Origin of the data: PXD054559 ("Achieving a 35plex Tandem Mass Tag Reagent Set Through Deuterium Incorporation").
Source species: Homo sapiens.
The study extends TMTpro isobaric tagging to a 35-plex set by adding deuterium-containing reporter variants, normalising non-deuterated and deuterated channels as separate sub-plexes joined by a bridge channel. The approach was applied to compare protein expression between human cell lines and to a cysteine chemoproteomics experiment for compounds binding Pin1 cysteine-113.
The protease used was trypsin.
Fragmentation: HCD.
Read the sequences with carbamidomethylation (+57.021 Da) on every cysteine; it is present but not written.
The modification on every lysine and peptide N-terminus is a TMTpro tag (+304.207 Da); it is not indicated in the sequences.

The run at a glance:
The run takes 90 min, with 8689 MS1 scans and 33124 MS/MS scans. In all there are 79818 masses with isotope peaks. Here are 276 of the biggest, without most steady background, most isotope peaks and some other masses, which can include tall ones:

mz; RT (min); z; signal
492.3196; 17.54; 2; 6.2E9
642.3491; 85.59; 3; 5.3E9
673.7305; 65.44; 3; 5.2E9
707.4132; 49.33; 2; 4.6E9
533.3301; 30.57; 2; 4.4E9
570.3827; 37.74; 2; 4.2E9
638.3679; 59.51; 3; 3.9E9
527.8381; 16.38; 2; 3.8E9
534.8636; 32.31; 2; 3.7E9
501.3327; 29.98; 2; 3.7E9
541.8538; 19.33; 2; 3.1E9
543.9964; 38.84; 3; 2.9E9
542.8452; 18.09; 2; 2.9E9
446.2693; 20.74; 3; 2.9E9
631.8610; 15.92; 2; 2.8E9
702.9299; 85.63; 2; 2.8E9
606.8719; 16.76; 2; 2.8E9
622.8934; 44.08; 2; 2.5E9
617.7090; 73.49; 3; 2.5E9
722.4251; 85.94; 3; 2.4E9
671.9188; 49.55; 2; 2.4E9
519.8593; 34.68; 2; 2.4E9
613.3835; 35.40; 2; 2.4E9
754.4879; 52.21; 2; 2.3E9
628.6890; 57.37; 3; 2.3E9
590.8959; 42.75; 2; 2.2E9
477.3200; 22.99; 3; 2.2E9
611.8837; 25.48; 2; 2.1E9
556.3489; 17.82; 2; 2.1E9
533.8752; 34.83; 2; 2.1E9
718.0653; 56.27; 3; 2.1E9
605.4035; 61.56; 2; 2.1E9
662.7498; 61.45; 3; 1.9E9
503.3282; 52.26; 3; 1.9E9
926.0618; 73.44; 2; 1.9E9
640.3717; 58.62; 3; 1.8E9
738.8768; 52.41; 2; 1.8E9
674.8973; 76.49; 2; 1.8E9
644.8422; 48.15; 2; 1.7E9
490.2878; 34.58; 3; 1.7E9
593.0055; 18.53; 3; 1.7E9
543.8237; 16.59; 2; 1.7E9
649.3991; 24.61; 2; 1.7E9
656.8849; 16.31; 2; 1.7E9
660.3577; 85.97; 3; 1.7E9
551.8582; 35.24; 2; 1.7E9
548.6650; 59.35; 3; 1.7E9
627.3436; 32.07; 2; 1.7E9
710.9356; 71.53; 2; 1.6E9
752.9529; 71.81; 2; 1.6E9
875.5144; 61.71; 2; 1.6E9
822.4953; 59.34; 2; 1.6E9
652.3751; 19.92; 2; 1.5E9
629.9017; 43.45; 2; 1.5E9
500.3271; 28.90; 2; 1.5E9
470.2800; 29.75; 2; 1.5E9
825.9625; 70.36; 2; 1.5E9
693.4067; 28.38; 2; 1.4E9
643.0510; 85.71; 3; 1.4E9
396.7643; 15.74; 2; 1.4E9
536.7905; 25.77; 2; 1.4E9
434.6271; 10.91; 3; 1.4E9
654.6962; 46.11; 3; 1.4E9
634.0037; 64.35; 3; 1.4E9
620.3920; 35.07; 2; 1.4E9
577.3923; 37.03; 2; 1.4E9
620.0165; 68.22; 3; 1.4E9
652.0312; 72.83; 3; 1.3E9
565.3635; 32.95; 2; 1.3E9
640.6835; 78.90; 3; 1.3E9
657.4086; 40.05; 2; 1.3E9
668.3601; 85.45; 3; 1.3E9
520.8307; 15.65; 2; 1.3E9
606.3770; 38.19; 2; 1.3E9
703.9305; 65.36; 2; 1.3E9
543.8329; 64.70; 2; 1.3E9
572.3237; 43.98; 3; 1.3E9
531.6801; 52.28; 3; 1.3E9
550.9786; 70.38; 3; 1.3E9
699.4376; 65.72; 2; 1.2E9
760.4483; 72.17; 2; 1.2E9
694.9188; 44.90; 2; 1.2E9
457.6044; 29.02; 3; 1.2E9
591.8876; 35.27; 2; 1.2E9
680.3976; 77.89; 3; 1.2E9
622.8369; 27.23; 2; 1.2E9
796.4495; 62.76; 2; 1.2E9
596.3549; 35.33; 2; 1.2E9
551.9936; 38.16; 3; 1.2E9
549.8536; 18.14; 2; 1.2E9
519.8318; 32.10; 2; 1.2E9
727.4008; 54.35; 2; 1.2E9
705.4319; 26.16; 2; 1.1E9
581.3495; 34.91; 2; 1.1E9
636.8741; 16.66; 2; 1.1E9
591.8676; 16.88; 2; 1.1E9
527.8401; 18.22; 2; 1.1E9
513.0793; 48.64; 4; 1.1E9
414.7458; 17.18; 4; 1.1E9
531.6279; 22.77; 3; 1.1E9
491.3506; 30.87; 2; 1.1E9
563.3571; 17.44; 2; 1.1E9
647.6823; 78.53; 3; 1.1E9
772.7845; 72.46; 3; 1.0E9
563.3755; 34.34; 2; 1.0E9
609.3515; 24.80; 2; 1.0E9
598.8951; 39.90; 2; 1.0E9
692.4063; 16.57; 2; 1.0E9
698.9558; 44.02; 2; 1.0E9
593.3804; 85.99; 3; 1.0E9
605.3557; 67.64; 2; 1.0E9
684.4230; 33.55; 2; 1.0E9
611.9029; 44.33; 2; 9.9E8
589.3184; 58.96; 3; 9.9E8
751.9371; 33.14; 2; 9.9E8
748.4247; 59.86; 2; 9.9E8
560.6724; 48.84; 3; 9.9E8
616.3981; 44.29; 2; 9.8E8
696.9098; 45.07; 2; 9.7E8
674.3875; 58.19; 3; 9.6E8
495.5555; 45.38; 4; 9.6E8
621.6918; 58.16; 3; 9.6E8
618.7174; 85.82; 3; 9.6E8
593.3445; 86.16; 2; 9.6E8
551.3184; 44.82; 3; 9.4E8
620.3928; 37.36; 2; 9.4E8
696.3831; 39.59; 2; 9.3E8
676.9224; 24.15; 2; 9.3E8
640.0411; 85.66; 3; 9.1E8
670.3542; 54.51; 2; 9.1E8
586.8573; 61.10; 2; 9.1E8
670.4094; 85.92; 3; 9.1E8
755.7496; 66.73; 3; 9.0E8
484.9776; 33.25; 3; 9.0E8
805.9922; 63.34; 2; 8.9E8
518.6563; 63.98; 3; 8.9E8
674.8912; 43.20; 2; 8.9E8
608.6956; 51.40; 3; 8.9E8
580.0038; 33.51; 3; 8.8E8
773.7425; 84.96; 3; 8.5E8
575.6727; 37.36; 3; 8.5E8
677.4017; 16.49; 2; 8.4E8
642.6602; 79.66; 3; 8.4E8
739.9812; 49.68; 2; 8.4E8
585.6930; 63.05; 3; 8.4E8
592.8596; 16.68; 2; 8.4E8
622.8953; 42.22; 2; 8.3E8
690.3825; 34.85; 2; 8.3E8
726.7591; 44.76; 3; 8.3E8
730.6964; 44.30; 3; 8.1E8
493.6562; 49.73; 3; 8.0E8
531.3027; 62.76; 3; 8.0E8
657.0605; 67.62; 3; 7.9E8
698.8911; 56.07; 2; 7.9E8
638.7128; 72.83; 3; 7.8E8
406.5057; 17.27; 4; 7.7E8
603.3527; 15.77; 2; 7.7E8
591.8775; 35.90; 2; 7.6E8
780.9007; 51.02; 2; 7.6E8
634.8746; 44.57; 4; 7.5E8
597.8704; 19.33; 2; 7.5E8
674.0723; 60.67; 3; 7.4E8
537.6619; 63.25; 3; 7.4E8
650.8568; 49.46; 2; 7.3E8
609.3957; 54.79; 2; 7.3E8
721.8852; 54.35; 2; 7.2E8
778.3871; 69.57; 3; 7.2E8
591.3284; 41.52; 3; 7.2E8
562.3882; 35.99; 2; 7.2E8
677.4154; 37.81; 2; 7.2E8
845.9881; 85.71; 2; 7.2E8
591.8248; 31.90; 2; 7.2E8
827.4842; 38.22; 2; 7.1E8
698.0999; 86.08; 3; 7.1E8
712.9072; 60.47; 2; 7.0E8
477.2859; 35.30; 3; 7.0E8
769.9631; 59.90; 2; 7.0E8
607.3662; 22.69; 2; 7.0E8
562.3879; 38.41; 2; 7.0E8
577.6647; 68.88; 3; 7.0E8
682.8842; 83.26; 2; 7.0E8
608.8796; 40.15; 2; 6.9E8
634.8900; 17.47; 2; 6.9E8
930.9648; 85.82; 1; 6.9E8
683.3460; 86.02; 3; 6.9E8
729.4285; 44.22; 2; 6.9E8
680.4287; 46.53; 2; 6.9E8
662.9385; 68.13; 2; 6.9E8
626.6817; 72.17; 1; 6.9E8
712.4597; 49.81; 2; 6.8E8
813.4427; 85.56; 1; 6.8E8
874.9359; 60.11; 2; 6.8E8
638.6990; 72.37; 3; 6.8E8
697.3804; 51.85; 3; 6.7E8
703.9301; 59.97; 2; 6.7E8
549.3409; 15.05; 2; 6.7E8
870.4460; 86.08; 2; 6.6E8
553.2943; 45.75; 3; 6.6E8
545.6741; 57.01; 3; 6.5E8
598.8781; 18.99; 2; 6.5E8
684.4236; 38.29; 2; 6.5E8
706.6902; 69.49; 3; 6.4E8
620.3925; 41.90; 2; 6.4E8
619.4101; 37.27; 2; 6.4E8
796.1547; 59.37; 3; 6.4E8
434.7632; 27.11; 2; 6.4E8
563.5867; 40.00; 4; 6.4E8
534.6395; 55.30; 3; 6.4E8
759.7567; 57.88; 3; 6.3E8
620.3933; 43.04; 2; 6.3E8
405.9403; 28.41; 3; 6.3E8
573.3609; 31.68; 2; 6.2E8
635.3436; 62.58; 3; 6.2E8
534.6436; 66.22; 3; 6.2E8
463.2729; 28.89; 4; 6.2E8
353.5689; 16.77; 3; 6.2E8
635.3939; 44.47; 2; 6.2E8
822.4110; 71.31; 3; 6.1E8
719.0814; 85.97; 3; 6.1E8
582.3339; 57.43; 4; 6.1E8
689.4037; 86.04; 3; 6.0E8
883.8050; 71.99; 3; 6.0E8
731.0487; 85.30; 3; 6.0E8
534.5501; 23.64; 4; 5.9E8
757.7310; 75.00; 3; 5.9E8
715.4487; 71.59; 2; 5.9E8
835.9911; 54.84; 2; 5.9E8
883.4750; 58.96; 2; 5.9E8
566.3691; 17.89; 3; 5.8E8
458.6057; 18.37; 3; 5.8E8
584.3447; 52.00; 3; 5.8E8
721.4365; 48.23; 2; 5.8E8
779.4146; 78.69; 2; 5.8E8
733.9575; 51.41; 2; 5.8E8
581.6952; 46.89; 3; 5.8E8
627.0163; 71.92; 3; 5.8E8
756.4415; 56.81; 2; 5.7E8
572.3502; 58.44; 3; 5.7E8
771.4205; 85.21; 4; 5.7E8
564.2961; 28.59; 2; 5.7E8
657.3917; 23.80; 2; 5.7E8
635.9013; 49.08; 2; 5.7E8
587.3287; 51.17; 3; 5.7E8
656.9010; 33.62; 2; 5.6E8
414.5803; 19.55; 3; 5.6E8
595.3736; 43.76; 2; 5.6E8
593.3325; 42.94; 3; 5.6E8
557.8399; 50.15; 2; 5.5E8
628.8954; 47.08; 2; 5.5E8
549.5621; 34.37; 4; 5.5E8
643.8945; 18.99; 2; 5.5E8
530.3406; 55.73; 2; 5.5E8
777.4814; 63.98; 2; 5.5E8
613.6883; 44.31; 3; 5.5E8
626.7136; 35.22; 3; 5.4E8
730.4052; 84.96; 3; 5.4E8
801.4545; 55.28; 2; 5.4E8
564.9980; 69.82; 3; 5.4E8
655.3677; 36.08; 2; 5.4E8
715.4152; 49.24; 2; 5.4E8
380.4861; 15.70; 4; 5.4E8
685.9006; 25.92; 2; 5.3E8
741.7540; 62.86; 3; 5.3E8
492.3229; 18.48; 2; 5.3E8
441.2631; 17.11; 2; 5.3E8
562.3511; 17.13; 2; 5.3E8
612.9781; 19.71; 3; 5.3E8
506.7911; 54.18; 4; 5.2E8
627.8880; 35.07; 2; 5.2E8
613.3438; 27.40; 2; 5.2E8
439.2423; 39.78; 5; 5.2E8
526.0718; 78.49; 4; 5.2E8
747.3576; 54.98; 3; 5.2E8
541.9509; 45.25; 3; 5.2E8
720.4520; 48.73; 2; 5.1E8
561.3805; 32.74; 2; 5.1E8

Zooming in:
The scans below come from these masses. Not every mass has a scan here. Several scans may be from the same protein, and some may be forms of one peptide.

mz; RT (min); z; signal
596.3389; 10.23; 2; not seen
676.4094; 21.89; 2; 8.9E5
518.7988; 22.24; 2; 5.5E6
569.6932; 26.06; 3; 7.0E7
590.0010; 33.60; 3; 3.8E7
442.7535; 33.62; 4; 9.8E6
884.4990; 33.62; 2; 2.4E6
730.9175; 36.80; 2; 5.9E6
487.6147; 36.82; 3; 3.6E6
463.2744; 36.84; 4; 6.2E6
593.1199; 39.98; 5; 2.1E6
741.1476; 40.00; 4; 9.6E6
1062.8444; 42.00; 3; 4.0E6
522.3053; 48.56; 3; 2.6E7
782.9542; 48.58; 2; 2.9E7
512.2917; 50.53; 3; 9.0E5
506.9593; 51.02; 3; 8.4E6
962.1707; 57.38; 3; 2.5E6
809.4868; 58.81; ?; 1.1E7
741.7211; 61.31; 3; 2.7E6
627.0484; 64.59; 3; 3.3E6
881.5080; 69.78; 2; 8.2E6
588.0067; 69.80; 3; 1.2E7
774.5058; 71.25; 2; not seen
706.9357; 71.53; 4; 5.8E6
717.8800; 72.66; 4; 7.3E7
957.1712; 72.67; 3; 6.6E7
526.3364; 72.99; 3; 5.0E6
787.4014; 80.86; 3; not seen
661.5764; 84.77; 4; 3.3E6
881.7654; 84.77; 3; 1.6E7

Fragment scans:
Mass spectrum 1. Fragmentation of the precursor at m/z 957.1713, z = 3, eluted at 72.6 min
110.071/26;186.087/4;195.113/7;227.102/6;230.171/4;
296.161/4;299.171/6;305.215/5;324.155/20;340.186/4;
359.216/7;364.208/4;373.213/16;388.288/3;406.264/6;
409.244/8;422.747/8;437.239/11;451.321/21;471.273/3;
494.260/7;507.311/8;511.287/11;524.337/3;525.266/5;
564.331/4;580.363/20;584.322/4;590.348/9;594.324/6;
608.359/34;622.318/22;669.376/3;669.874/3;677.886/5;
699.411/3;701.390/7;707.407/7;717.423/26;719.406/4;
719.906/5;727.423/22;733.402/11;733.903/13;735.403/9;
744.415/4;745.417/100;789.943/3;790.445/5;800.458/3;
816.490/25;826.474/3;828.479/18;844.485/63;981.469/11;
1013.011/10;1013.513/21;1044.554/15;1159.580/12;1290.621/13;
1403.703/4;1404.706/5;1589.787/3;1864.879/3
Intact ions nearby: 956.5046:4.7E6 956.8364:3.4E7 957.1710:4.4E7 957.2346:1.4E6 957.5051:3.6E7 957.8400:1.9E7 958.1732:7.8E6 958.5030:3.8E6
Peak labels: 451.321: y(1) | 580.363: y(2) | 828.479: y(4) | 1044.554: y(6) | 1159.580: y(7) | 1290.621: y(8) | 1403.703: y(9) | 1013.011: y(15)++ | 406.264: b(1) | 507.311: b(2) | 608.359: b(3) | 745.417: b(4) | 373.213: b(4)++ | 844.485: b(5) | 422.747: b(5)++ | 471.273: b(6)++ | 584.322: b(8)++ | 669.376: b(10)++ | 733.402: b(11)++ | 789.943: b(12)++ | 590.348: b(3)-H2O | 364.208: b(4)-H2O++ | 826.474: b(5)-H2O | 717.423: a(4) | 816.490: a(5) | 186.087: int. GQ | 195.113: int. PP | 227.102: int. PE | 299.171: int. LGQ | 324.155: int. PPE | 340.186: int. PEL | 437.239: int. PPEL | 494.260: int. PPELG | 525.266: int. PELGQ | 622.318: int. PPELGQ | 110.071: H immonium | 305.215: tag ion | 669.874: b(10)++ M+1 | 733.903: b(11)++ M+1 | 790.445: b(12)++ M+1 | 1013.513: y(15)++ M+1 | 1404.706: y(9) M+1
Best match: TTTHVPPELGQIMDSETFEK with an M+1 precursor, 0.90

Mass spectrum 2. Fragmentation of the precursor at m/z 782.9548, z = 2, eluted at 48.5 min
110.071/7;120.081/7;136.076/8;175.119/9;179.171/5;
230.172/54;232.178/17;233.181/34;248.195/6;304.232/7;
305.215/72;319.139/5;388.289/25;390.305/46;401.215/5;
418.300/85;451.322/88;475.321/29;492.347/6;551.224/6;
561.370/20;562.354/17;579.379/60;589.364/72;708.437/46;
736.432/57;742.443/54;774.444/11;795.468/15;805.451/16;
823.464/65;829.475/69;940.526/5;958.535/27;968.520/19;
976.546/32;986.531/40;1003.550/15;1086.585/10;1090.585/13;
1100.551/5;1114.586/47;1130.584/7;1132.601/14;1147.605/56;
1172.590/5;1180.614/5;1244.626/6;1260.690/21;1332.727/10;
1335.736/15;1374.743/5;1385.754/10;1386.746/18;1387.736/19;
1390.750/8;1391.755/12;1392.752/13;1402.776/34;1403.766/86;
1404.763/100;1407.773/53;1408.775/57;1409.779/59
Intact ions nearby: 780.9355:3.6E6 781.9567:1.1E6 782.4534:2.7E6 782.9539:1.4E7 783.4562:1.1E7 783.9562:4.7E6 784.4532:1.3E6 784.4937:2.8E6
Peak labels: 451.322: y(1) | 579.379: y(2) | 742.443: y(3) | 829.475: y(4) | 976.546: y(5) | 1090.585: y(6) | 1147.605: y(7) | 418.300: b(1) | 475.321: b(2) | 589.364: b(3) | 736.432: b(4) | 823.464: b(5) | 986.531: b(6) | 1114.586: b(7) | 562.354: y(2)-NH3 | 958.535: y(5)-H2O | 1130.584: y(7)-NH3 | 805.451: b(5)-H2O | 968.520: b(6)-H2O | 390.305: a(1) | 561.370: a(3) | 708.437: a(4) | 795.468: a(5) | 1086.585: a(7) | 774.444: precursor-NH3++ | 319.139: int. GNF | 120.081: F immonium | 136.076: Y immonium | 305.215: tag ion
Best match: LGNFSYQK, 0.99

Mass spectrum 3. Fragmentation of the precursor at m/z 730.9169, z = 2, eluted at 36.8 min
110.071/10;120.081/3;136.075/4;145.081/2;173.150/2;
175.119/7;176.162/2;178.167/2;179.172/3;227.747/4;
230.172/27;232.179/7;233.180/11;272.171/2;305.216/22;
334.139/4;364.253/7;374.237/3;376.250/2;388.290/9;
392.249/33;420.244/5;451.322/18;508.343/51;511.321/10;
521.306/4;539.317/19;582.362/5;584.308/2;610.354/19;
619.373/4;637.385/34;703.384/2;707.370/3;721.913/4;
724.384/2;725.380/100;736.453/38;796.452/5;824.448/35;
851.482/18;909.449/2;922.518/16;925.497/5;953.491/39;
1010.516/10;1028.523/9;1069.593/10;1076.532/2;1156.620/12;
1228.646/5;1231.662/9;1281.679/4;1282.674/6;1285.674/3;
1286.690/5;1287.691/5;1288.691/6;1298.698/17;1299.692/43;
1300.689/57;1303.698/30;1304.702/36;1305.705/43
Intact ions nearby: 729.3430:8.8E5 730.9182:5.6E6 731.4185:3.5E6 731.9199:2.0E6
Peak labels: 451.322: y(1) | 508.343: y(2) | 637.385: y(3) | 736.453: y(4) | 851.482: y(5) | 922.518: y(6) | 1069.593: y(7) | 392.249: b(1) | 539.317: b(2) | 610.354: b(3) | 725.380: b(4) | 824.448: b(5) | 953.491: b(6) | 1010.516: b(7) | 619.373: y(3)-H2O | 521.306: b(2)-H2O | 707.370: b(4)-H2O | 364.253: a(1) | 511.321: a(2) | 582.362: a(3) | 796.452: a(5) | 925.497: a(6) | 721.913: precursor-H2O++ | 334.139: int. FAD | 120.081: F immonium | 305.216: tag ion
Best match: SFADVEGK, 0.99

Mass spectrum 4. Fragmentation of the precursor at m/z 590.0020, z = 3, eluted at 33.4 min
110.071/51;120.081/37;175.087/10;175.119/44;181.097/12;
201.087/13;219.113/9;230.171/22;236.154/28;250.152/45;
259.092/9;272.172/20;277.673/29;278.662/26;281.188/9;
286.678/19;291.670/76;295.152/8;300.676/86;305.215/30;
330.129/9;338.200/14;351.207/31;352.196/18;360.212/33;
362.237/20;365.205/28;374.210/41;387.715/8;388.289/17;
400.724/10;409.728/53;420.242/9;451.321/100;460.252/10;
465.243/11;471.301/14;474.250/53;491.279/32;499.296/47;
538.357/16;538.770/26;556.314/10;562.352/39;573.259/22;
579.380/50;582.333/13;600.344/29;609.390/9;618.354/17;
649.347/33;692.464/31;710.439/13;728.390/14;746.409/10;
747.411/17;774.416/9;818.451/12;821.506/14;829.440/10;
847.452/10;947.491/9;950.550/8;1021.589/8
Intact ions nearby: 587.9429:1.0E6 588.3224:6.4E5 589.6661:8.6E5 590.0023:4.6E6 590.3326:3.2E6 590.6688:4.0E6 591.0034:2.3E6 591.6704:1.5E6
Peak labels: 451.321: y(1) | 579.380: y(2) | 692.464: y(3) | 821.506: y(4) | 950.550: y(5) | 1021.589: y(6) | 362.237: b(1) | 499.296: b(2) | 250.152: b(2)++ | 600.344: b(3) | 300.676: b(3)++ | 747.411: b(4) | 374.210: b(4)++ | 818.451: b(5) | 409.728: b(5)++ | 947.491: b(6) | 474.250: b(6)++ | 538.770: b(7)++ | 562.352: y(2)-NH3 | 582.333: b(3)-H2O | 291.670: b(3)-H2O++ | 365.205: b(4)-H2O++ | 400.724: b(5)-H2O++ | 465.243: b(6)-H2O++ | 471.301: a(2) | 201.087: int. AE | 219.113: int. FA | 259.092: int. EE | 330.129: int. AEE | 110.071: H immonium | 120.081: F immonium | 305.215: tag ion
Best match: GHTFAEELQK, 0.99

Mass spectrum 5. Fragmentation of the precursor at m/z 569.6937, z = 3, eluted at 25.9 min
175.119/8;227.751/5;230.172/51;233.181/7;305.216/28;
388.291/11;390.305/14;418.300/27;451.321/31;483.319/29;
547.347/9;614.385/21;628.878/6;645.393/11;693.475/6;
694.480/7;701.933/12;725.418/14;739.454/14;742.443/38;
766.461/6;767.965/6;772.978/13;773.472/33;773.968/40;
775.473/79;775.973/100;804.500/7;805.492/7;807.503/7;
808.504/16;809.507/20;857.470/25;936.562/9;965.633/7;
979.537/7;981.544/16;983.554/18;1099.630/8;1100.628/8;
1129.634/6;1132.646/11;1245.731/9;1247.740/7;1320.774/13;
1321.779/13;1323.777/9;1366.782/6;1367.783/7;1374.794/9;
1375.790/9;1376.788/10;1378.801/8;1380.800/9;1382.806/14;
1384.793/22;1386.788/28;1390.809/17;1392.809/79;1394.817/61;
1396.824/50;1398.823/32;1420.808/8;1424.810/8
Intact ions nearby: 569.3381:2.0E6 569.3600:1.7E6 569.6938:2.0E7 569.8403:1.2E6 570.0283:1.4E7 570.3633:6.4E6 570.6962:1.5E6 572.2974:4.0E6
Peak labels: 451.321: y(1) | 742.443: y(4) | 857.470: y(5) | 645.393: y(6)++ | 418.300: b(1) | 965.633: b(3) | 483.319: b(3)++ | 628.878: b(6)++ | 725.418: y(4)-NH3 | 390.305: a(1) | 305.216: tag ion
Best match: LKDAYGK, 0.70 / LKDAGYK, 0.15
The peaks leave doubt about the order of one residue pair.

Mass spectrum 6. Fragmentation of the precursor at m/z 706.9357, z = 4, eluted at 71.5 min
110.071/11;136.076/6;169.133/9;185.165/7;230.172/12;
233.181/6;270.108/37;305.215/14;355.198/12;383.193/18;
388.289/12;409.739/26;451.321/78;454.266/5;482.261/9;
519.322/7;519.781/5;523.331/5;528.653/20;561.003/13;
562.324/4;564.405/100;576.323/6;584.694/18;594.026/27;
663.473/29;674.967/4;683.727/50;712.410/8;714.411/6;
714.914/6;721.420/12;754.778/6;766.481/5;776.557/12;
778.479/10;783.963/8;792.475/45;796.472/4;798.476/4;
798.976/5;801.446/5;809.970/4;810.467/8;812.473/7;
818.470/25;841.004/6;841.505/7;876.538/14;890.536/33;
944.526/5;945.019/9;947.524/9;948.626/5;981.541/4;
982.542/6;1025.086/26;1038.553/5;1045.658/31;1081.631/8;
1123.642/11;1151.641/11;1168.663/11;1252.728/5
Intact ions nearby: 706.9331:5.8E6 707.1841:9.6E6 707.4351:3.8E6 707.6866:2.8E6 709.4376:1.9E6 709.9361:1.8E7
Peak labels: 451.321: y(1) | 564.405: y(2) | 663.473: y(3) | 776.557: y(4) | 1045.658: y(7) | 523.331: y(7)++ | 818.470: b(4) | 409.739: b(4)++ | 981.541: b(5) | 1038.553: b(6) | 519.781: b(6)++ | 1151.641: b(7) | 576.323: b(7)++ | 792.475: b(8)++ | 528.653: b(8)+++ | 841.004: b(9)++ | 561.003: b(9)+++ | 890.536: b(10)++ | 594.026: b(10)+++ | 1025.086: b(13)++ | 683.727: b(13)+++ | 1081.631: b(14)++ | 721.420: b(14)+++ | 801.446: b(4)-NH3 | 482.261: b(5)-H2O++ | 783.963: b(8)-NH3++ | 1123.642: a(7) | 270.108: int. PGD | 383.193: int. PGDL | 766.481: int. YGLK | 136.076: Y immonium | 305.215: tag ion | 841.505: b(9)++ M+1
Best match: RIEDYGLKPVPGDLVLK, 0.99

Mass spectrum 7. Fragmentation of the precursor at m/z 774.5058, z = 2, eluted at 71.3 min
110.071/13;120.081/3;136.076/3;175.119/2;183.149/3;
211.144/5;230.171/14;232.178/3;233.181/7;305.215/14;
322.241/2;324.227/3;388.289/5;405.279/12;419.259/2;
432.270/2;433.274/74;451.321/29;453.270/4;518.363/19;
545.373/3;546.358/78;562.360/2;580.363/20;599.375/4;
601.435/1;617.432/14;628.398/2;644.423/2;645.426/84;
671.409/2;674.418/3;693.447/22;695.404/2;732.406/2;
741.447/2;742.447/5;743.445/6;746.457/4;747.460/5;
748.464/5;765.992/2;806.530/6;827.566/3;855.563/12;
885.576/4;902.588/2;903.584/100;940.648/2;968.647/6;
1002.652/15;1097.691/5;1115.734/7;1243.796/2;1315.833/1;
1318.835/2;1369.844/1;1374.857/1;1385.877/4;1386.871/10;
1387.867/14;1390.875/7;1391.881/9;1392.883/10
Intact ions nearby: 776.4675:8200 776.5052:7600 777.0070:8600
Peak labels: 451.321: y(1) | 580.363: y(2) | 693.447: y(3) | 806.530: y(4) | 903.584: y(5) | 1002.652: y(6) | 1115.734: y(7) | 433.274: b(1) | 546.358: b(2) | 645.426: b(3) | 855.563: b(5) | 968.647: b(6) | 1097.691: b(7) | 885.576: y(5)-H2O | 628.398: b(3)-NH3 | 405.279: a(1) | 518.363: a(2) | 617.432: a(3) | 827.566: a(5) | 940.648: a(6) | 765.992: precursor-NH3++ | 183.149: int. PL-CO | 211.144: int. PL | 324.227: int. PLL | 453.270: int. PLLE | 305.215: tag ion
Best match: QIVPLLEK, 0.99

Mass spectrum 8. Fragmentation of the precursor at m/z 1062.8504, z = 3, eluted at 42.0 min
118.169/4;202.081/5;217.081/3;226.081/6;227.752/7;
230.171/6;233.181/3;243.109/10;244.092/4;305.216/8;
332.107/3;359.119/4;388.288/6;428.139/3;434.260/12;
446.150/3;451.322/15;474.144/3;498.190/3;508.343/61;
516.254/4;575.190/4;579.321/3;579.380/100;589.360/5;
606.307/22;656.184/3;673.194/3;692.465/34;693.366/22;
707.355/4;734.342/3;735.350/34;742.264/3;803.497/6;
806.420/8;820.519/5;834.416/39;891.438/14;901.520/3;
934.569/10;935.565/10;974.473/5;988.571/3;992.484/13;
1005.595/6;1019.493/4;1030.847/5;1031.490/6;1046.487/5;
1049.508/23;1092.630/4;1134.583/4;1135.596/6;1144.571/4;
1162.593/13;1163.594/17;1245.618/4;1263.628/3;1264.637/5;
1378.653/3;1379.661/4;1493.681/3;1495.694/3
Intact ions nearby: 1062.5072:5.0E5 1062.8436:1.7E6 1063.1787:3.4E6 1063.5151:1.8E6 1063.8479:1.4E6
Peak labels: 451.322: y(1) | 508.343: y(2) | 579.380: y(3) | 692.465: y(4) | 820.519: y(5) | 934.569: y(6) | 1005.595: y(7) | 1092.630: y(8) | 434.260: b(1) | 606.307: b(3) | 735.350: b(4) | 834.416: b(5) | 891.438: b(6) | 992.484: b(7) | 1049.508: b(8) | 1162.593: b(9) | 1263.628: b(10) | 1378.653: b(11) | 1493.681: b(12) | 803.497: y(5)-NH3 | 988.571: y(7)-NH3 | 974.473: b(7)-H2O | 1031.490: b(8)-H2O | 1144.571: b(9)-H2O | 1245.618: b(10)-H2O | 707.355: a(4) | 806.420: a(5) | 202.081: int. NS | 217.081: int. TD | 226.081: int. NE-H2O | 243.109: int. NQ | 244.092: int. NE | 332.107: int. TDD | 359.119: int. DNE | 446.150: int. TDDN | 474.144: int. DDNE | 305.216: tag ion | 935.565: y(6) M+1 | 1163.594: b(9) M+1 | 1264.637: b(10) M+1 | 1379.661: b(11) M+1
Best match: EGDEVGTGITDDNEDENSANQIAGK, 0.99

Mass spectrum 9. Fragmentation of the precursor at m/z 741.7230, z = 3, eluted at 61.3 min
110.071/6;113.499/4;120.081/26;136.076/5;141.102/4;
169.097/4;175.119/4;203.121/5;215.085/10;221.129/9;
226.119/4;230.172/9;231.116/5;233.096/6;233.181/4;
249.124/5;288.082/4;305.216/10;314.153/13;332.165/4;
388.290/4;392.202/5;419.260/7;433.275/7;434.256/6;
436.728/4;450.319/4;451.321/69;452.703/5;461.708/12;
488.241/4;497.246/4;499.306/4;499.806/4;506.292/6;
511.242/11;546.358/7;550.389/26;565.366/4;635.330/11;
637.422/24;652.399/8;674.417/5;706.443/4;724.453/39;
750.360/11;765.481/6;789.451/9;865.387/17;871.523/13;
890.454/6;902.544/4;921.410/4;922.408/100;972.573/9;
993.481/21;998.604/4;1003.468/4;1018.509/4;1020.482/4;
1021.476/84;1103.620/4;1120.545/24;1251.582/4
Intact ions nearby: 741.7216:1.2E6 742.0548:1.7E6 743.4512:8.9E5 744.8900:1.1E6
Peak labels: 451.321: y(1) | 550.389: y(2) | 637.422: y(3) | 724.453: y(4) | 871.523: y(5) | 972.573: y(6) | 1103.620: y(7) | 419.260: b(1) | 506.292: b(2) | 635.330: b(3) | 750.360: b(4) | 865.387: b(5) | 922.408: b(6) | 1021.476: b(7) | 1120.545: b(8) | 1251.582: b(9) | 706.443: y(4)-H2O | 1003.468: b(7)-H2O | 993.481: a(7) | 203.121: int. VM-CO | 215.085: int. MT-H2O | 221.129: int. TF-CO | 231.116: int. VM | 233.096: int. MT | 249.124: int. TF | 288.082: int. DDG | 314.153: int. VMT-H2O | 332.165: int. VMT | 120.081: F immonium | 305.216: tag ion
Best match: NSEDDGVVMTFSSVK, 0.99

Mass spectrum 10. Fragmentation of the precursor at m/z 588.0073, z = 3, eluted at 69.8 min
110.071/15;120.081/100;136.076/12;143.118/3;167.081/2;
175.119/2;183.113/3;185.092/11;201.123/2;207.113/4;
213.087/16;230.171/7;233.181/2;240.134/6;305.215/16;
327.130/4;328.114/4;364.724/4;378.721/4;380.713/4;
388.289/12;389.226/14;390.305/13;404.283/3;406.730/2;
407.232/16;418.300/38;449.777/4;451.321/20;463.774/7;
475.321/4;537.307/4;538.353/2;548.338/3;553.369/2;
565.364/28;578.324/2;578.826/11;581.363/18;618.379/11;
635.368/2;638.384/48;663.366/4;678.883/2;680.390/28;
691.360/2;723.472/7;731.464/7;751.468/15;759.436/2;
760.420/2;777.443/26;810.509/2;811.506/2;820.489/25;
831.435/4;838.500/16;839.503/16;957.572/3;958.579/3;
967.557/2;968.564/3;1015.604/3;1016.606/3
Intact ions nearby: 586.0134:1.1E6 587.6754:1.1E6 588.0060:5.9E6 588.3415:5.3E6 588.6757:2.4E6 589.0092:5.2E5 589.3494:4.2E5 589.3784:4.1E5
Peak labels: 451.321: y(1) | 565.364: y(2) | 680.390: y(3) | 777.443: y(4) | 389.226: y(4)++ | 418.300: b(1) | 581.363: b(2) | 638.384: b(3) | 751.468: b(4) | 838.500: b(5) | 548.338: y(2)-NH3 | 663.366: y(3)-NH3 | 759.436: y(4)-H2O | 760.420: y(4)-NH3 | 380.713: y(4)-NH3++ | 820.489: b(5)-H2O | 967.557: b(6)-H2O | 390.305: a(1) | 553.369: a(2) | 723.472: a(4) | 810.509: a(5) | 183.113: int. IS-H2O | 185.092: int. PD-CO | 201.123: int. IS | 213.087: int. PD | 327.130: int. PDN | 120.081: F immonium | 136.076: Y immonium | 305.215: tag ion | 839.503: b(5) M+1
Best match: IYGISFPDNK, 0.99

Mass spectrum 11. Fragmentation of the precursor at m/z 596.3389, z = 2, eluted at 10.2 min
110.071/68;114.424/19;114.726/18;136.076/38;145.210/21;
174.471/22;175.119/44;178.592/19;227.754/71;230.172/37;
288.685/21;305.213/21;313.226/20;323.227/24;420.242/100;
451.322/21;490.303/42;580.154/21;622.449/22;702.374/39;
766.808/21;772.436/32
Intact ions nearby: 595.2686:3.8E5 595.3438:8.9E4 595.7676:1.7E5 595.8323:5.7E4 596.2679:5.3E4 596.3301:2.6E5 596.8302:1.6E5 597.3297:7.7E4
Peak labels: nothing assigned
Best match: unidentified

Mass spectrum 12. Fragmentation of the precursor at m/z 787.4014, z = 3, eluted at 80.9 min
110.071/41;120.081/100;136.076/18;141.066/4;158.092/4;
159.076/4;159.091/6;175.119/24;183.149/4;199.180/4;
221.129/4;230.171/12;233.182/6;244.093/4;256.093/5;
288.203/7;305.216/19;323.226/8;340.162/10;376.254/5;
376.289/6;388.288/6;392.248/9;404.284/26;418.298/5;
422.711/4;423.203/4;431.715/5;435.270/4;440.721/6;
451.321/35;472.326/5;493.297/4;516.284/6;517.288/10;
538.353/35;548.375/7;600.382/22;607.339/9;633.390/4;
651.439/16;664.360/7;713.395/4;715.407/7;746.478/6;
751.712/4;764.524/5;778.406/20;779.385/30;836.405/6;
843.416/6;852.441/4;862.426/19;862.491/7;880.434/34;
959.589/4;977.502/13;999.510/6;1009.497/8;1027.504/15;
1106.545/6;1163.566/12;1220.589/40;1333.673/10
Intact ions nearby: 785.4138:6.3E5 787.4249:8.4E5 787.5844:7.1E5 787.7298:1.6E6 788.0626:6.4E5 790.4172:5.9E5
Peak labels: 175.119: y(1) | 288.203: y(2) | 472.326: y(4) | 600.382: y(5) | 715.407: y(6) | 862.491: y(7) | 977.502: y(8) | 1106.545: y(9) | 1163.566: y(10) | 1220.589: y(11) | 1333.673: y(12) | 392.248: b(1) | 493.297: b(2) | 607.339: b(3) | 664.360: b(4) | 779.385: b(5) | 880.434: b(6) | 1027.504: b(7) | 158.092: y(1)-NH3 | 862.426: b(6)-H2O | 1009.497: b(7)-H2O | 852.441: a(6) | 999.510: a(7) | 244.093: int. DQ | 120.081: F immonium | 305.216: tag ion
Best match: STNGDTFLGGEDFDQALLR, 0.90

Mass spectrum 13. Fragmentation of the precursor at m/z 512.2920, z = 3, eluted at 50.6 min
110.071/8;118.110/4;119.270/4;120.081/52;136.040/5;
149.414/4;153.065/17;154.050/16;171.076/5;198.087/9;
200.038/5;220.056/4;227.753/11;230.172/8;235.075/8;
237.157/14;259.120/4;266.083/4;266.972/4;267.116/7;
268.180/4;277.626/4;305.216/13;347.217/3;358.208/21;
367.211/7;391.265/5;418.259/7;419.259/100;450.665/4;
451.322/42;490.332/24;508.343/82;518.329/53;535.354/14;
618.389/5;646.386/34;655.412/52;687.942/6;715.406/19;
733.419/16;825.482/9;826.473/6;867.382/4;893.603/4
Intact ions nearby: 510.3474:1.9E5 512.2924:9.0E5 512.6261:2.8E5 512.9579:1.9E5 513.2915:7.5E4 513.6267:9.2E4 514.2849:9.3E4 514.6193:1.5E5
Peak labels: 451.322: y(1) | 508.343: y(2) | 655.412: y(3) | 419.259: b(1) | 518.329: b(2) | 646.386: b(3) | 733.419: b(4) | 825.482: y(5)-CH4SO | 715.406: b(4)-H2O | 391.265: a(1) | 490.332: a(2) | 618.389: a(3) | 235.075: int. SM(+15.99) | 120.081: F immonium | 305.216: tag ion
Best match: NVQSM(+15.99)FGK, 0.99

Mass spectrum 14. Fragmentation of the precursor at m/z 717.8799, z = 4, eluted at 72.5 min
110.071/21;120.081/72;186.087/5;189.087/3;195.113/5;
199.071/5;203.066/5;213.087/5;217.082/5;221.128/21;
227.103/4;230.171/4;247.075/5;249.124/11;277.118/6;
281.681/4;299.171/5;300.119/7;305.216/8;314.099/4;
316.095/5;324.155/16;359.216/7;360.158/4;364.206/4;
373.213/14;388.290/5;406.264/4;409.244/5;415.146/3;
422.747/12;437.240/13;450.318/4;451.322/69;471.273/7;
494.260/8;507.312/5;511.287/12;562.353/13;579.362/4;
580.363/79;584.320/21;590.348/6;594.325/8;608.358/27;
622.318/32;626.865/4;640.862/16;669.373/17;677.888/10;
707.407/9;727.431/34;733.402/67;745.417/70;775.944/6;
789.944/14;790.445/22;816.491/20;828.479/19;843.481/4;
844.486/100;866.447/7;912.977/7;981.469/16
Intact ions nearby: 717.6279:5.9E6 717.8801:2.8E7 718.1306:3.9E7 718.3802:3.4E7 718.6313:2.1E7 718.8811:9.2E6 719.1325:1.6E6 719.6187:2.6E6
Peak labels: 451.322: y(1) | 580.363: y(2) | 727.431: y(3) | 828.479: y(4) | 406.264: b(1) | 507.312: b(2) | 608.358: b(3) | 745.417: b(4) | 373.213: b(4)++ | 844.486: b(5) | 422.747: b(5)++ | 471.273: b(6)++ | 584.320: b(8)++ | 640.862: b(9)++ | 669.373: b(10)++ | 733.402: b(11)++ | 789.944: b(12)++ | 912.977: b(14)++ | 562.353: y(2)-H2O | 281.681: y(2)-H2O++ | 590.348: b(3)-H2O | 364.206: b(4)-H2O++ | 816.491: a(5) | 186.087: int. GQ | 189.087: int. SE-CO | 195.113: int. PP | 199.071: int. SE-H2O | 203.066: int. DS | 217.082: int. SE | 221.128: int. TF-CO | 227.103: int. PE | 247.075: int. MD | 249.124: int. TF | 277.118: int. FE | 299.171: int. LGQ | 324.155: int. PPE | 360.158: int. IMD | 437.240: int. PPEL | 494.260: int. PPELG | 622.318: int. PPELGQ | 110.071: H immonium | 120.081: F immonium | 305.216: tag ion | 790.445: b(12)++ M+1
Best match: TTTHVPPELGQIMDSETFEK, 0.99

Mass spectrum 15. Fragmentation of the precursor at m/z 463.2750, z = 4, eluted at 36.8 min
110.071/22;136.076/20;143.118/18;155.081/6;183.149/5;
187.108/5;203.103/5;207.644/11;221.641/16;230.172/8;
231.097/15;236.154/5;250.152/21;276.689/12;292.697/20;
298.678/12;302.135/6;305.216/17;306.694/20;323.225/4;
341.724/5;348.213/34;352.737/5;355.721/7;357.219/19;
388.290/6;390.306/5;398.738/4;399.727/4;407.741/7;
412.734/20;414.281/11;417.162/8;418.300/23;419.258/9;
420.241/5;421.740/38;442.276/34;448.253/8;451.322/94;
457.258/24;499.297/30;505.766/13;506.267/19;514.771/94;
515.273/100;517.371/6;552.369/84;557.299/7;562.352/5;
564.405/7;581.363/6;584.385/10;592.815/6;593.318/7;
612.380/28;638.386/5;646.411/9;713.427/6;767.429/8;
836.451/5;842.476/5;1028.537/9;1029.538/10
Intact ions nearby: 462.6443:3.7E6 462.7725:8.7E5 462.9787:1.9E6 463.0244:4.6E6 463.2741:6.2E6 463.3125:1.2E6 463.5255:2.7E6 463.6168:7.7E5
Peak labels: 451.322: y(1) | 552.369: y(2) | 276.689: y(2)++ | 442.276: b(1) | 221.641: b(1)++ | 499.297: b(2) | 250.152: b(2)++ | 612.380: b(3) | 306.694: b(3)++ | 713.427: b(4) | 357.219: b(4)++ | 842.476: b(5) | 421.740: b(5)++ | 457.258: b(6)++ | 1028.537: b(7) | 514.771: b(7)++ | 592.815: b(9)++ | 352.737: y(4)-H2O++ | 348.213: b(4)-H2O++ | 412.734: b(5)-H2O++ | 448.253: b(6)-H2O++ | 505.766: b(7)-H2O++ | 414.281: a(1) | 584.385: a(3) | 203.103: int. TE-CO | 231.097: int. TE | 302.135: int. TEA | 417.162: int. TEAD | 110.071: H immonium | 305.216: tag ion | 506.267: b(7)-H2O++ M+1 | 515.273: b(7)++ M+1 | 593.318: b(9)++ M+1 | 1029.538: b(7) M+1
Best match: HGLTEADVGITK with an M+1 precursor, 0.99

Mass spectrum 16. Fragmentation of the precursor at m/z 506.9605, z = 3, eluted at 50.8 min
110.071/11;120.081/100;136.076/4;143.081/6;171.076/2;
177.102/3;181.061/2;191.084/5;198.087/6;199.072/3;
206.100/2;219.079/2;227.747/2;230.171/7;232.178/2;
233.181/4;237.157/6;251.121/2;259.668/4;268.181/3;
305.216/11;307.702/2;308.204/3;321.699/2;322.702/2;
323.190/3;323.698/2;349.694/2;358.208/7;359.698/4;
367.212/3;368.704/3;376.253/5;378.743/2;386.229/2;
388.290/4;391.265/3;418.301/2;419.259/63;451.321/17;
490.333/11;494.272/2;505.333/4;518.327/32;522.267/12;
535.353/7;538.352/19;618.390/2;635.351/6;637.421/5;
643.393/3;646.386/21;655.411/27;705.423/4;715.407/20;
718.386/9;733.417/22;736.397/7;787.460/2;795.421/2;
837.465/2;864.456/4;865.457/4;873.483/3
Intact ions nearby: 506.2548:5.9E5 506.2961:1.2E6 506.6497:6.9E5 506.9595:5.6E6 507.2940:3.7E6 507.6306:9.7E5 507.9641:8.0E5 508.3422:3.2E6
Compared with scan 13, this peptide measures about 15.99 Da lighter. Shared peaks include that scan's b(1), b(2), b(3), b(4), y(1) and y(3).
Peak labels: 451.321: y(1) | 655.411: y(3) | 873.483: y(5) | 419.259: b(1) | 518.327: b(2) | 646.386: b(3) | 733.417: b(4) | 864.456: b(5) | 715.407: b(4)-H2O | 391.265: a(1) | 490.333: a(2) | 618.390: a(3) | 705.423: a(4) | 191.084: int. SM-CO | 219.079: int. SM | 120.081: F immonium | 305.216: tag ion
Best match: NVQSMFGK, 0.99

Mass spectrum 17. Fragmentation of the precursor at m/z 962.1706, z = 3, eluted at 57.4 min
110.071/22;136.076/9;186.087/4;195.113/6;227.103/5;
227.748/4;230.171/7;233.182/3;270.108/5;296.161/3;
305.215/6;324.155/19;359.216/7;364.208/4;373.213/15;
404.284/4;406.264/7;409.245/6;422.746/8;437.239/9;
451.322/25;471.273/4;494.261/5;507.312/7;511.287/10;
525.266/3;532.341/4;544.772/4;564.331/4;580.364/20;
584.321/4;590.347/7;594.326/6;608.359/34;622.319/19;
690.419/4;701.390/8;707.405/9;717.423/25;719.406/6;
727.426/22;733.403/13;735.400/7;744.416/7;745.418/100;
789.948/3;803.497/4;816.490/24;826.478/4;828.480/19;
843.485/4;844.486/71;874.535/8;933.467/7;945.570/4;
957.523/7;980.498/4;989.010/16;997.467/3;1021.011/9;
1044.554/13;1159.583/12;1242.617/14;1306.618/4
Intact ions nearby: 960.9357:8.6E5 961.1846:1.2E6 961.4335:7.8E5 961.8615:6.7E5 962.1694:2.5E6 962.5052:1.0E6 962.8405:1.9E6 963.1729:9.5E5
Compared with scan 14, the neutral mass is about 16.00 Da heavier. The peaks in common include scan 14's b(6)++, b(8)++, b(11)++, b(12)++, y(1), y(2), y(3) and y(4).
Peak labels: 451.322: y(1) | 580.364: y(2) | 727.426: y(3) | 828.480: y(4) | 957.523: y(5) | 1044.554: y(6) | 1159.583: y(7) | 1306.618: y(8) | 1021.011: y(15)++ | 406.264: b(1) | 507.312: b(2) | 608.359: b(3) | 745.418: b(4) | 373.213: b(4)++ | 844.486: b(5) | 422.746: b(5)++ | 471.273: b(6)++ | 584.321: b(8)++ | 733.403: b(11)++ | 789.948: b(12)++ | 1242.617: y(8)-CH4SO | 989.010: y(15)-CH4SO++ | 590.347: b(3)-H2O | 364.208: b(4)-H2O++ | 826.478: b(5)-H2O | 717.423: a(4) | 816.490: a(5) | 186.087: int. GQ | 195.113: int. PP | 227.103: int. PE | 324.155: int. PPE | 437.239: int. PPEL | 494.261: int. PPELG | 525.266: int. PELGQ | 622.319: int. PPELGQ | 110.071: H immonium | 305.215: tag ion
Best match: TTTHVPPELGQIM(+15.99)DSETFEK, 0.99

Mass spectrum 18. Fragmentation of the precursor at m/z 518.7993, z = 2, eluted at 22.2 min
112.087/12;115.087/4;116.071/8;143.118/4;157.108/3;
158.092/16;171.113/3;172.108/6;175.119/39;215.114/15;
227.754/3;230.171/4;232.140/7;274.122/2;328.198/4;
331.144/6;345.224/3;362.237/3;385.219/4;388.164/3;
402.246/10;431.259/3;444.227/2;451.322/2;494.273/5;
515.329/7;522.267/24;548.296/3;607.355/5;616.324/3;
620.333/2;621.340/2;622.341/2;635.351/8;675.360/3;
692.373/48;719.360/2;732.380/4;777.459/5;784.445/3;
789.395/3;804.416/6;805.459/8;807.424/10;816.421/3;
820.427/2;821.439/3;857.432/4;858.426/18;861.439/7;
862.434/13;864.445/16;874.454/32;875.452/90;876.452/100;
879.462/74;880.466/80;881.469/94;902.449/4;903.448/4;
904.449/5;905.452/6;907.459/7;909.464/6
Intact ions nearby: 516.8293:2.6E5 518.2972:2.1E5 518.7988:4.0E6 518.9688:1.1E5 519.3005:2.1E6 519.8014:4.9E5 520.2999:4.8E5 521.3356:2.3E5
Peak labels: 175.119: y(1) | 232.140: y(2) | 345.224: y(3) | 402.246: y(4) | 515.329: y(5) | 675.360: y(6) | 362.237: b(1) | 522.267: b(2) | 635.351: b(3) | 692.373: b(4) | 805.459: b(5) | 157.108: y(1)-H2O | 158.092: y(1)-NH3 | 215.114: y(2)-NH3 | 328.198: y(3)-NH3 | 385.219: y(4)-NH3 | 494.273: a(2) | 607.355: a(3) | 777.459: a(5) | 331.144: int. CLG | 444.227: int. CLGI | 112.087: R-NH3 immonium
Best match: GCLGIGR, 0.99

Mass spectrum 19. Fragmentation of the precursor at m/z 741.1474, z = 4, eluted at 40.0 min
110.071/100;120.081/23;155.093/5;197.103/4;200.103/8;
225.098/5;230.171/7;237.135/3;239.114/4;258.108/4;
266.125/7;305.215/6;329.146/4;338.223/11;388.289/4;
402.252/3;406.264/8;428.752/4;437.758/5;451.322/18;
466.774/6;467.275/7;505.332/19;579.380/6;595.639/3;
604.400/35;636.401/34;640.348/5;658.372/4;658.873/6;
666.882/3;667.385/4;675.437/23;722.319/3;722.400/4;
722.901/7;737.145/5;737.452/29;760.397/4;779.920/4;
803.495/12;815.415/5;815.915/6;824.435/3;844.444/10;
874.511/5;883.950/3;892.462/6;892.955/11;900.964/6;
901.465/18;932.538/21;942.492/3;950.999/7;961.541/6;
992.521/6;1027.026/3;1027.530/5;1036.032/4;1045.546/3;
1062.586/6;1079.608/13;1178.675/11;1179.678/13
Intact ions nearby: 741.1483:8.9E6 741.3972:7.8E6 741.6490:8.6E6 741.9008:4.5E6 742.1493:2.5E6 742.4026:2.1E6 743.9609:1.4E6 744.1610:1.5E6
Peak labels: 451.322: y(1) | 579.380: y(2) | 636.401: y(3) | 737.452: y(4) | 874.511: y(5) | 437.758: y(5)++ | 961.541: y(6) | 1062.586: y(7) | 892.462: y(13)++ | 406.264: b(1) | 505.332: b(2) | 604.400: b(3) | 675.437: b(4) | 803.495: b(5) | 932.538: b(6) | 1079.608: b(7) | 1178.675: b(8) | 658.372: b(9)++ | 722.400: b(10)++ | 900.964: b(13)++ | 428.752: y(5)-H2O++ | 815.415: y(12)-NH3++ | 883.950: y(13)-NH3++ | 1036.032: b(16)-NH3++ | 197.103: int. SH-CO | 200.103: int. AQ | 225.098: int. SH | 237.135: int. VH | 239.114: int. HT | 258.108: int. QE | 266.125: int. HQ | 329.146: int. AQE | 110.071: H immonium | 120.081: F immonium | 305.215: tag ion | 658.873: b(9)++ M+1 | 722.901: b(10)++ M+1 | 815.915: y(12)-NH3++ M+1 | 1179.678: b(8) M+1
Best match: TVVAQEFVHQNENVTSHTGQK, 0.99

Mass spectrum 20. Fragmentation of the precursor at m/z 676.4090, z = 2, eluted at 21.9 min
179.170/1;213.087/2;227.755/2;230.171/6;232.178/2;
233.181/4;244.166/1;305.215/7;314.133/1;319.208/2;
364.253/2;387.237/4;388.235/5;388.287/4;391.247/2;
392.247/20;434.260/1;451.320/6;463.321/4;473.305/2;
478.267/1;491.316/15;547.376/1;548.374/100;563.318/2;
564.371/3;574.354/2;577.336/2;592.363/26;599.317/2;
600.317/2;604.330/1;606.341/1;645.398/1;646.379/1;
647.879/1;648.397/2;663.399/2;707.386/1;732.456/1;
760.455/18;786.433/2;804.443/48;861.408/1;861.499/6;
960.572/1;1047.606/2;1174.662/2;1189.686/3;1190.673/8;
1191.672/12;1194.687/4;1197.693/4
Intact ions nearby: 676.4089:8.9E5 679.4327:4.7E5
Peak labels: 451.320: y(1) | 548.374: y(2) | 663.399: y(3) | 760.455: y(4) | 861.499: y(5) | 960.572: y(6) | 392.247: b(1) | 491.316: b(2) | 592.363: b(3) | 804.443: b(5) | 646.379: y(3)-NH3 | 473.305: b(2)-H2O | 574.354: b(3)-H2O | 786.433: b(5)-H2O | 364.253: a(1) | 463.321: a(2) | 564.371: a(3) | 213.087: int. PD | 314.133: int. TPD | 305.215: tag ion
Best match: SVTPDPK, 0.99

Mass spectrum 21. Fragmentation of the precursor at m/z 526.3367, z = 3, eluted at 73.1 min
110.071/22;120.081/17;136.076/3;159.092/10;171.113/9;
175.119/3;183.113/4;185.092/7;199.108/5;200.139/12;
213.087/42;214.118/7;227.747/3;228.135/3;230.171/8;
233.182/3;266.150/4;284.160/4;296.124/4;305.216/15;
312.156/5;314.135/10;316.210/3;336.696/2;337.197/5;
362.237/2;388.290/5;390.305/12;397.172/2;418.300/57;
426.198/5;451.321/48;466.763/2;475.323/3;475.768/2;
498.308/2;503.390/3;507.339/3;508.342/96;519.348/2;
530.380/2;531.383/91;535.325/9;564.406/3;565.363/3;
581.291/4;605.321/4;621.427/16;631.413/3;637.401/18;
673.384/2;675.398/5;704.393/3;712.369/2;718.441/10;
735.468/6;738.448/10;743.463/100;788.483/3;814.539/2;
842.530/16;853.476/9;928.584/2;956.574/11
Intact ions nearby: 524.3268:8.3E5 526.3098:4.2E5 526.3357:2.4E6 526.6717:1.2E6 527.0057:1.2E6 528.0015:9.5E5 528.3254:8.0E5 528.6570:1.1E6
Peak labels: 451.321: y(1) | 508.342: y(2) | 621.427: y(3) | 735.468: y(4) | 418.300: b(1) | 531.383: b(2) | 743.463: b(4) | 842.530: b(5) | 956.574: b(6) | 718.441: y(4)-NH3 | 390.305: a(1) | 503.390: a(2) | 814.539: a(5) | 928.584: a(6) | 171.113: int. LG | 185.092: int. PD-CO | 200.139: int. NL-CO | 213.087: int. PD | 214.118: int. VN | 228.135: int. NL | 312.156: int. PDV | 426.198: int. PDVN | 305.216: tag ion
Best match: ILPDVNLGK, 0.99

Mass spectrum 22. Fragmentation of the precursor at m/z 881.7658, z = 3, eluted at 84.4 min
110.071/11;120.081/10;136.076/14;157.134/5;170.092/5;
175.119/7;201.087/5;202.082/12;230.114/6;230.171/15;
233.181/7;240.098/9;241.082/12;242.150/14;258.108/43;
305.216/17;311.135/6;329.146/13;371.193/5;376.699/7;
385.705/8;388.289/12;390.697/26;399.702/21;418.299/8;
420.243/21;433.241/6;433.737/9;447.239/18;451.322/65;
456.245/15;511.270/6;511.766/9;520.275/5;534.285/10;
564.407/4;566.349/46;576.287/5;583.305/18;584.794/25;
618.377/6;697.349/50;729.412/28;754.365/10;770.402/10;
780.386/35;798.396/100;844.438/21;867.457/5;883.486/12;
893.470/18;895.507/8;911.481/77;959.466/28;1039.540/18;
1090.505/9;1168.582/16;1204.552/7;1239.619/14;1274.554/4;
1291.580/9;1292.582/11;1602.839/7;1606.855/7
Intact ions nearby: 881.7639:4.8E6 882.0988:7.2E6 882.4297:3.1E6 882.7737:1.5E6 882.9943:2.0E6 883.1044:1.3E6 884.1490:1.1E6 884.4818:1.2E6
Peak labels: 451.322: y(1) | 566.349: y(2) | 729.412: y(3) | 844.438: y(4) | 959.466: y(5) | 1090.505: y(6) | 1204.552: y(7) | 1291.580: y(8) | 420.243: b(1) | 583.305: b(2) | 697.349: b(3) | 798.396: b(4) | 911.481: b(5) | 1039.540: b(6) | 1168.582: b(7) | 1239.619: b(8) | 1274.554: y(8)-NH3 | 780.386: b(4)-H2O | 893.470: b(5)-H2O | 770.402: a(4) | 883.486: a(5) | 201.087: int. EA | 202.082: int. SN | 230.114: int. QE-CO | 240.098: int. QE-H2O | 242.150: int. LQ | 258.108: int. QE | 311.135: int. QEA-H2O | 329.146: int. QEA | 371.193: int. LQE | 136.076: Y immonium | 305.216: tag ion | 1292.582: y(8) M+1
Best match: DYNTLQEALSNMDDYDK, 0.99

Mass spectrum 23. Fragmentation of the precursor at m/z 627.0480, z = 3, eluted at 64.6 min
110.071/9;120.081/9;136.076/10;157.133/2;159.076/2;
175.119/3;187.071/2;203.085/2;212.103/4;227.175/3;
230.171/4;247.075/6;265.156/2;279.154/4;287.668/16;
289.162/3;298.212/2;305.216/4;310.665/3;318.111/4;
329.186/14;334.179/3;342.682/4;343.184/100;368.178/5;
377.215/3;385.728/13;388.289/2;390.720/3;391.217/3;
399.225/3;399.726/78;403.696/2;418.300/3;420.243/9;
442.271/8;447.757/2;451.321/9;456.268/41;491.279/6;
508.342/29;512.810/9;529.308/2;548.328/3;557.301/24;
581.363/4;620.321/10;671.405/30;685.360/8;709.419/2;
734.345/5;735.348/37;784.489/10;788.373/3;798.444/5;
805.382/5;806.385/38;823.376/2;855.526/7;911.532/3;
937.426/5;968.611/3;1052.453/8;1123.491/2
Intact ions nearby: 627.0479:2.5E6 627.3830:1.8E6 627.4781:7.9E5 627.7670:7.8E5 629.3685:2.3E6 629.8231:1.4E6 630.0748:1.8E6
Peak labels: 451.321: y(1) | 508.342: y(2) | 671.405: y(3) | 784.489: y(4) | 855.526: y(5) | 968.611: y(6) | 420.243: b(1) | 557.301: b(2) | 279.154: b(2)++ | 685.360: b(3) | 343.184: b(3)++ | 798.444: b(4) | 399.726: b(4)++ | 911.532: b(5) | 456.268: b(5)++ | 512.810: b(6)++ | 548.328: b(7)++ | 334.179: b(3)-H2O++ | 390.720: b(4)-H2O++ | 447.757: b(5)-NH3++ | 529.308: a(2) | 227.175: int. LL | 298.212: int. LLA | 110.071: H immonium | 136.076: Y immonium | 305.216: tag ion
Best match: DHQLLLAIYGK, 0.99

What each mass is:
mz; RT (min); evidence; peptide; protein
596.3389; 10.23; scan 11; not assigned; -
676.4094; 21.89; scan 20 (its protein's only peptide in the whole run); SVTPDPK; DEDD (rests on one peptide)
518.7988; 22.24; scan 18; GCLGIGR; INTS14 (or a close relative)
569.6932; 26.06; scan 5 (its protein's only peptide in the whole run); LKDAYGK (uncertain); DZIP3, if the peptide is right (rests on one peptide)
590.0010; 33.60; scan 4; GHTFAEELQK; MMAB
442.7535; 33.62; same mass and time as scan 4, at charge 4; GHTFAEELQK; MMAB
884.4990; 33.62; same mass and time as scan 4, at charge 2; GHTFAEELQK; MMAB
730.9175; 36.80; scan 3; SFADVEGK; THADA
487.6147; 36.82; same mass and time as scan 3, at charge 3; SFADVEGK; THADA
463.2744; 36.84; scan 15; HGLTEADVGITK with an M+1 precursor; PUS7
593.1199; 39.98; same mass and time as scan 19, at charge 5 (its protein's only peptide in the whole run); TVVAQEFVHQNENVTSHTGQK; N4BP2 (rests on one peptide)
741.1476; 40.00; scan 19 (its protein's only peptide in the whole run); TVVAQEFVHQNENVTSHTGQK; N4BP2 (rests on one peptide)
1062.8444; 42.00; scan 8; EGDEVGTGITDDNEDENSANQIAGK; INTS14
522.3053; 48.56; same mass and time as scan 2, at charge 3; LGNFSYQK; PUS7
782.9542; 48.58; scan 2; LGNFSYQK; PUS7
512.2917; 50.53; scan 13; NVQSM(+15.99)FGK; INTS14
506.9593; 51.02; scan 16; NVQSMFGK; INTS14
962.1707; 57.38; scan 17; TTTHVPPELGQIM(+15.99)DSETFEK; ZMPSTE24
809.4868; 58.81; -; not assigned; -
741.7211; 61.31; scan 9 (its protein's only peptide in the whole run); NSEDDGVVMTFSSVK; AATF (rests on one peptide)
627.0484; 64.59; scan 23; DHQLLLAIYGK; TARS3
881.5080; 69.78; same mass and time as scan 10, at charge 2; IYGISFPDNK; TARS3
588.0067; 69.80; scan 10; IYGISFPDNK; TARS3
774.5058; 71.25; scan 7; QIVPLLEK; THADA
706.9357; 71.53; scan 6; RIEDYGLKPVPGDLVLK; PUS7
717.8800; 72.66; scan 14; TTTHVPPELGQIMDSETFEK; ZMPSTE24
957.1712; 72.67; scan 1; TTTHVPPELGQIMDSETFEK with an M+1 precursor; ZMPSTE24
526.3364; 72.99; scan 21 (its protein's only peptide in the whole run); ILPDVNLGK; SNX14 (rests on one peptide)
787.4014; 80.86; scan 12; STNGDTFLGGEDFDQALLR; HSPA9
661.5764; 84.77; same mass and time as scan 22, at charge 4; DYNTLQEALSNMDDYDK; INTS14
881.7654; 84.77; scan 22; DYNTLQEALSNMDDYDK; INTS14

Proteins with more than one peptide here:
- Scans 2, 6 and 15: 3 peptides of Pseudouridylate synthase 7 homolog (PUS7, Q96PZ0). These scans cover residues 107-118, 325-332 and 491-507 of its 661 residues.
- Scans 3 and 7: 2 peptides of tRNA (32-2'-O)-methyltransferase regulator THADA (THADA, Q6YHU6). These scans cover residues 26-33 and 57-64 of its 1953 residues.
- Scans 8, 13, 16, 18 and 22: 4 peptides of Integrator complex subunit 14 (INTS14, Q96SY0). These scans cover residues 69-85, 117-123, 196-203 and 281-305 of its 518 residues. 1 of the peptides could also come from a close relative.
- Scans 10 and 23: 2 peptides of Threonine--tRNA ligase 2, cytoplasmic (TARS3, A2RTX5). These scans cover residues 144-154 and 376-385 of its 802 residues.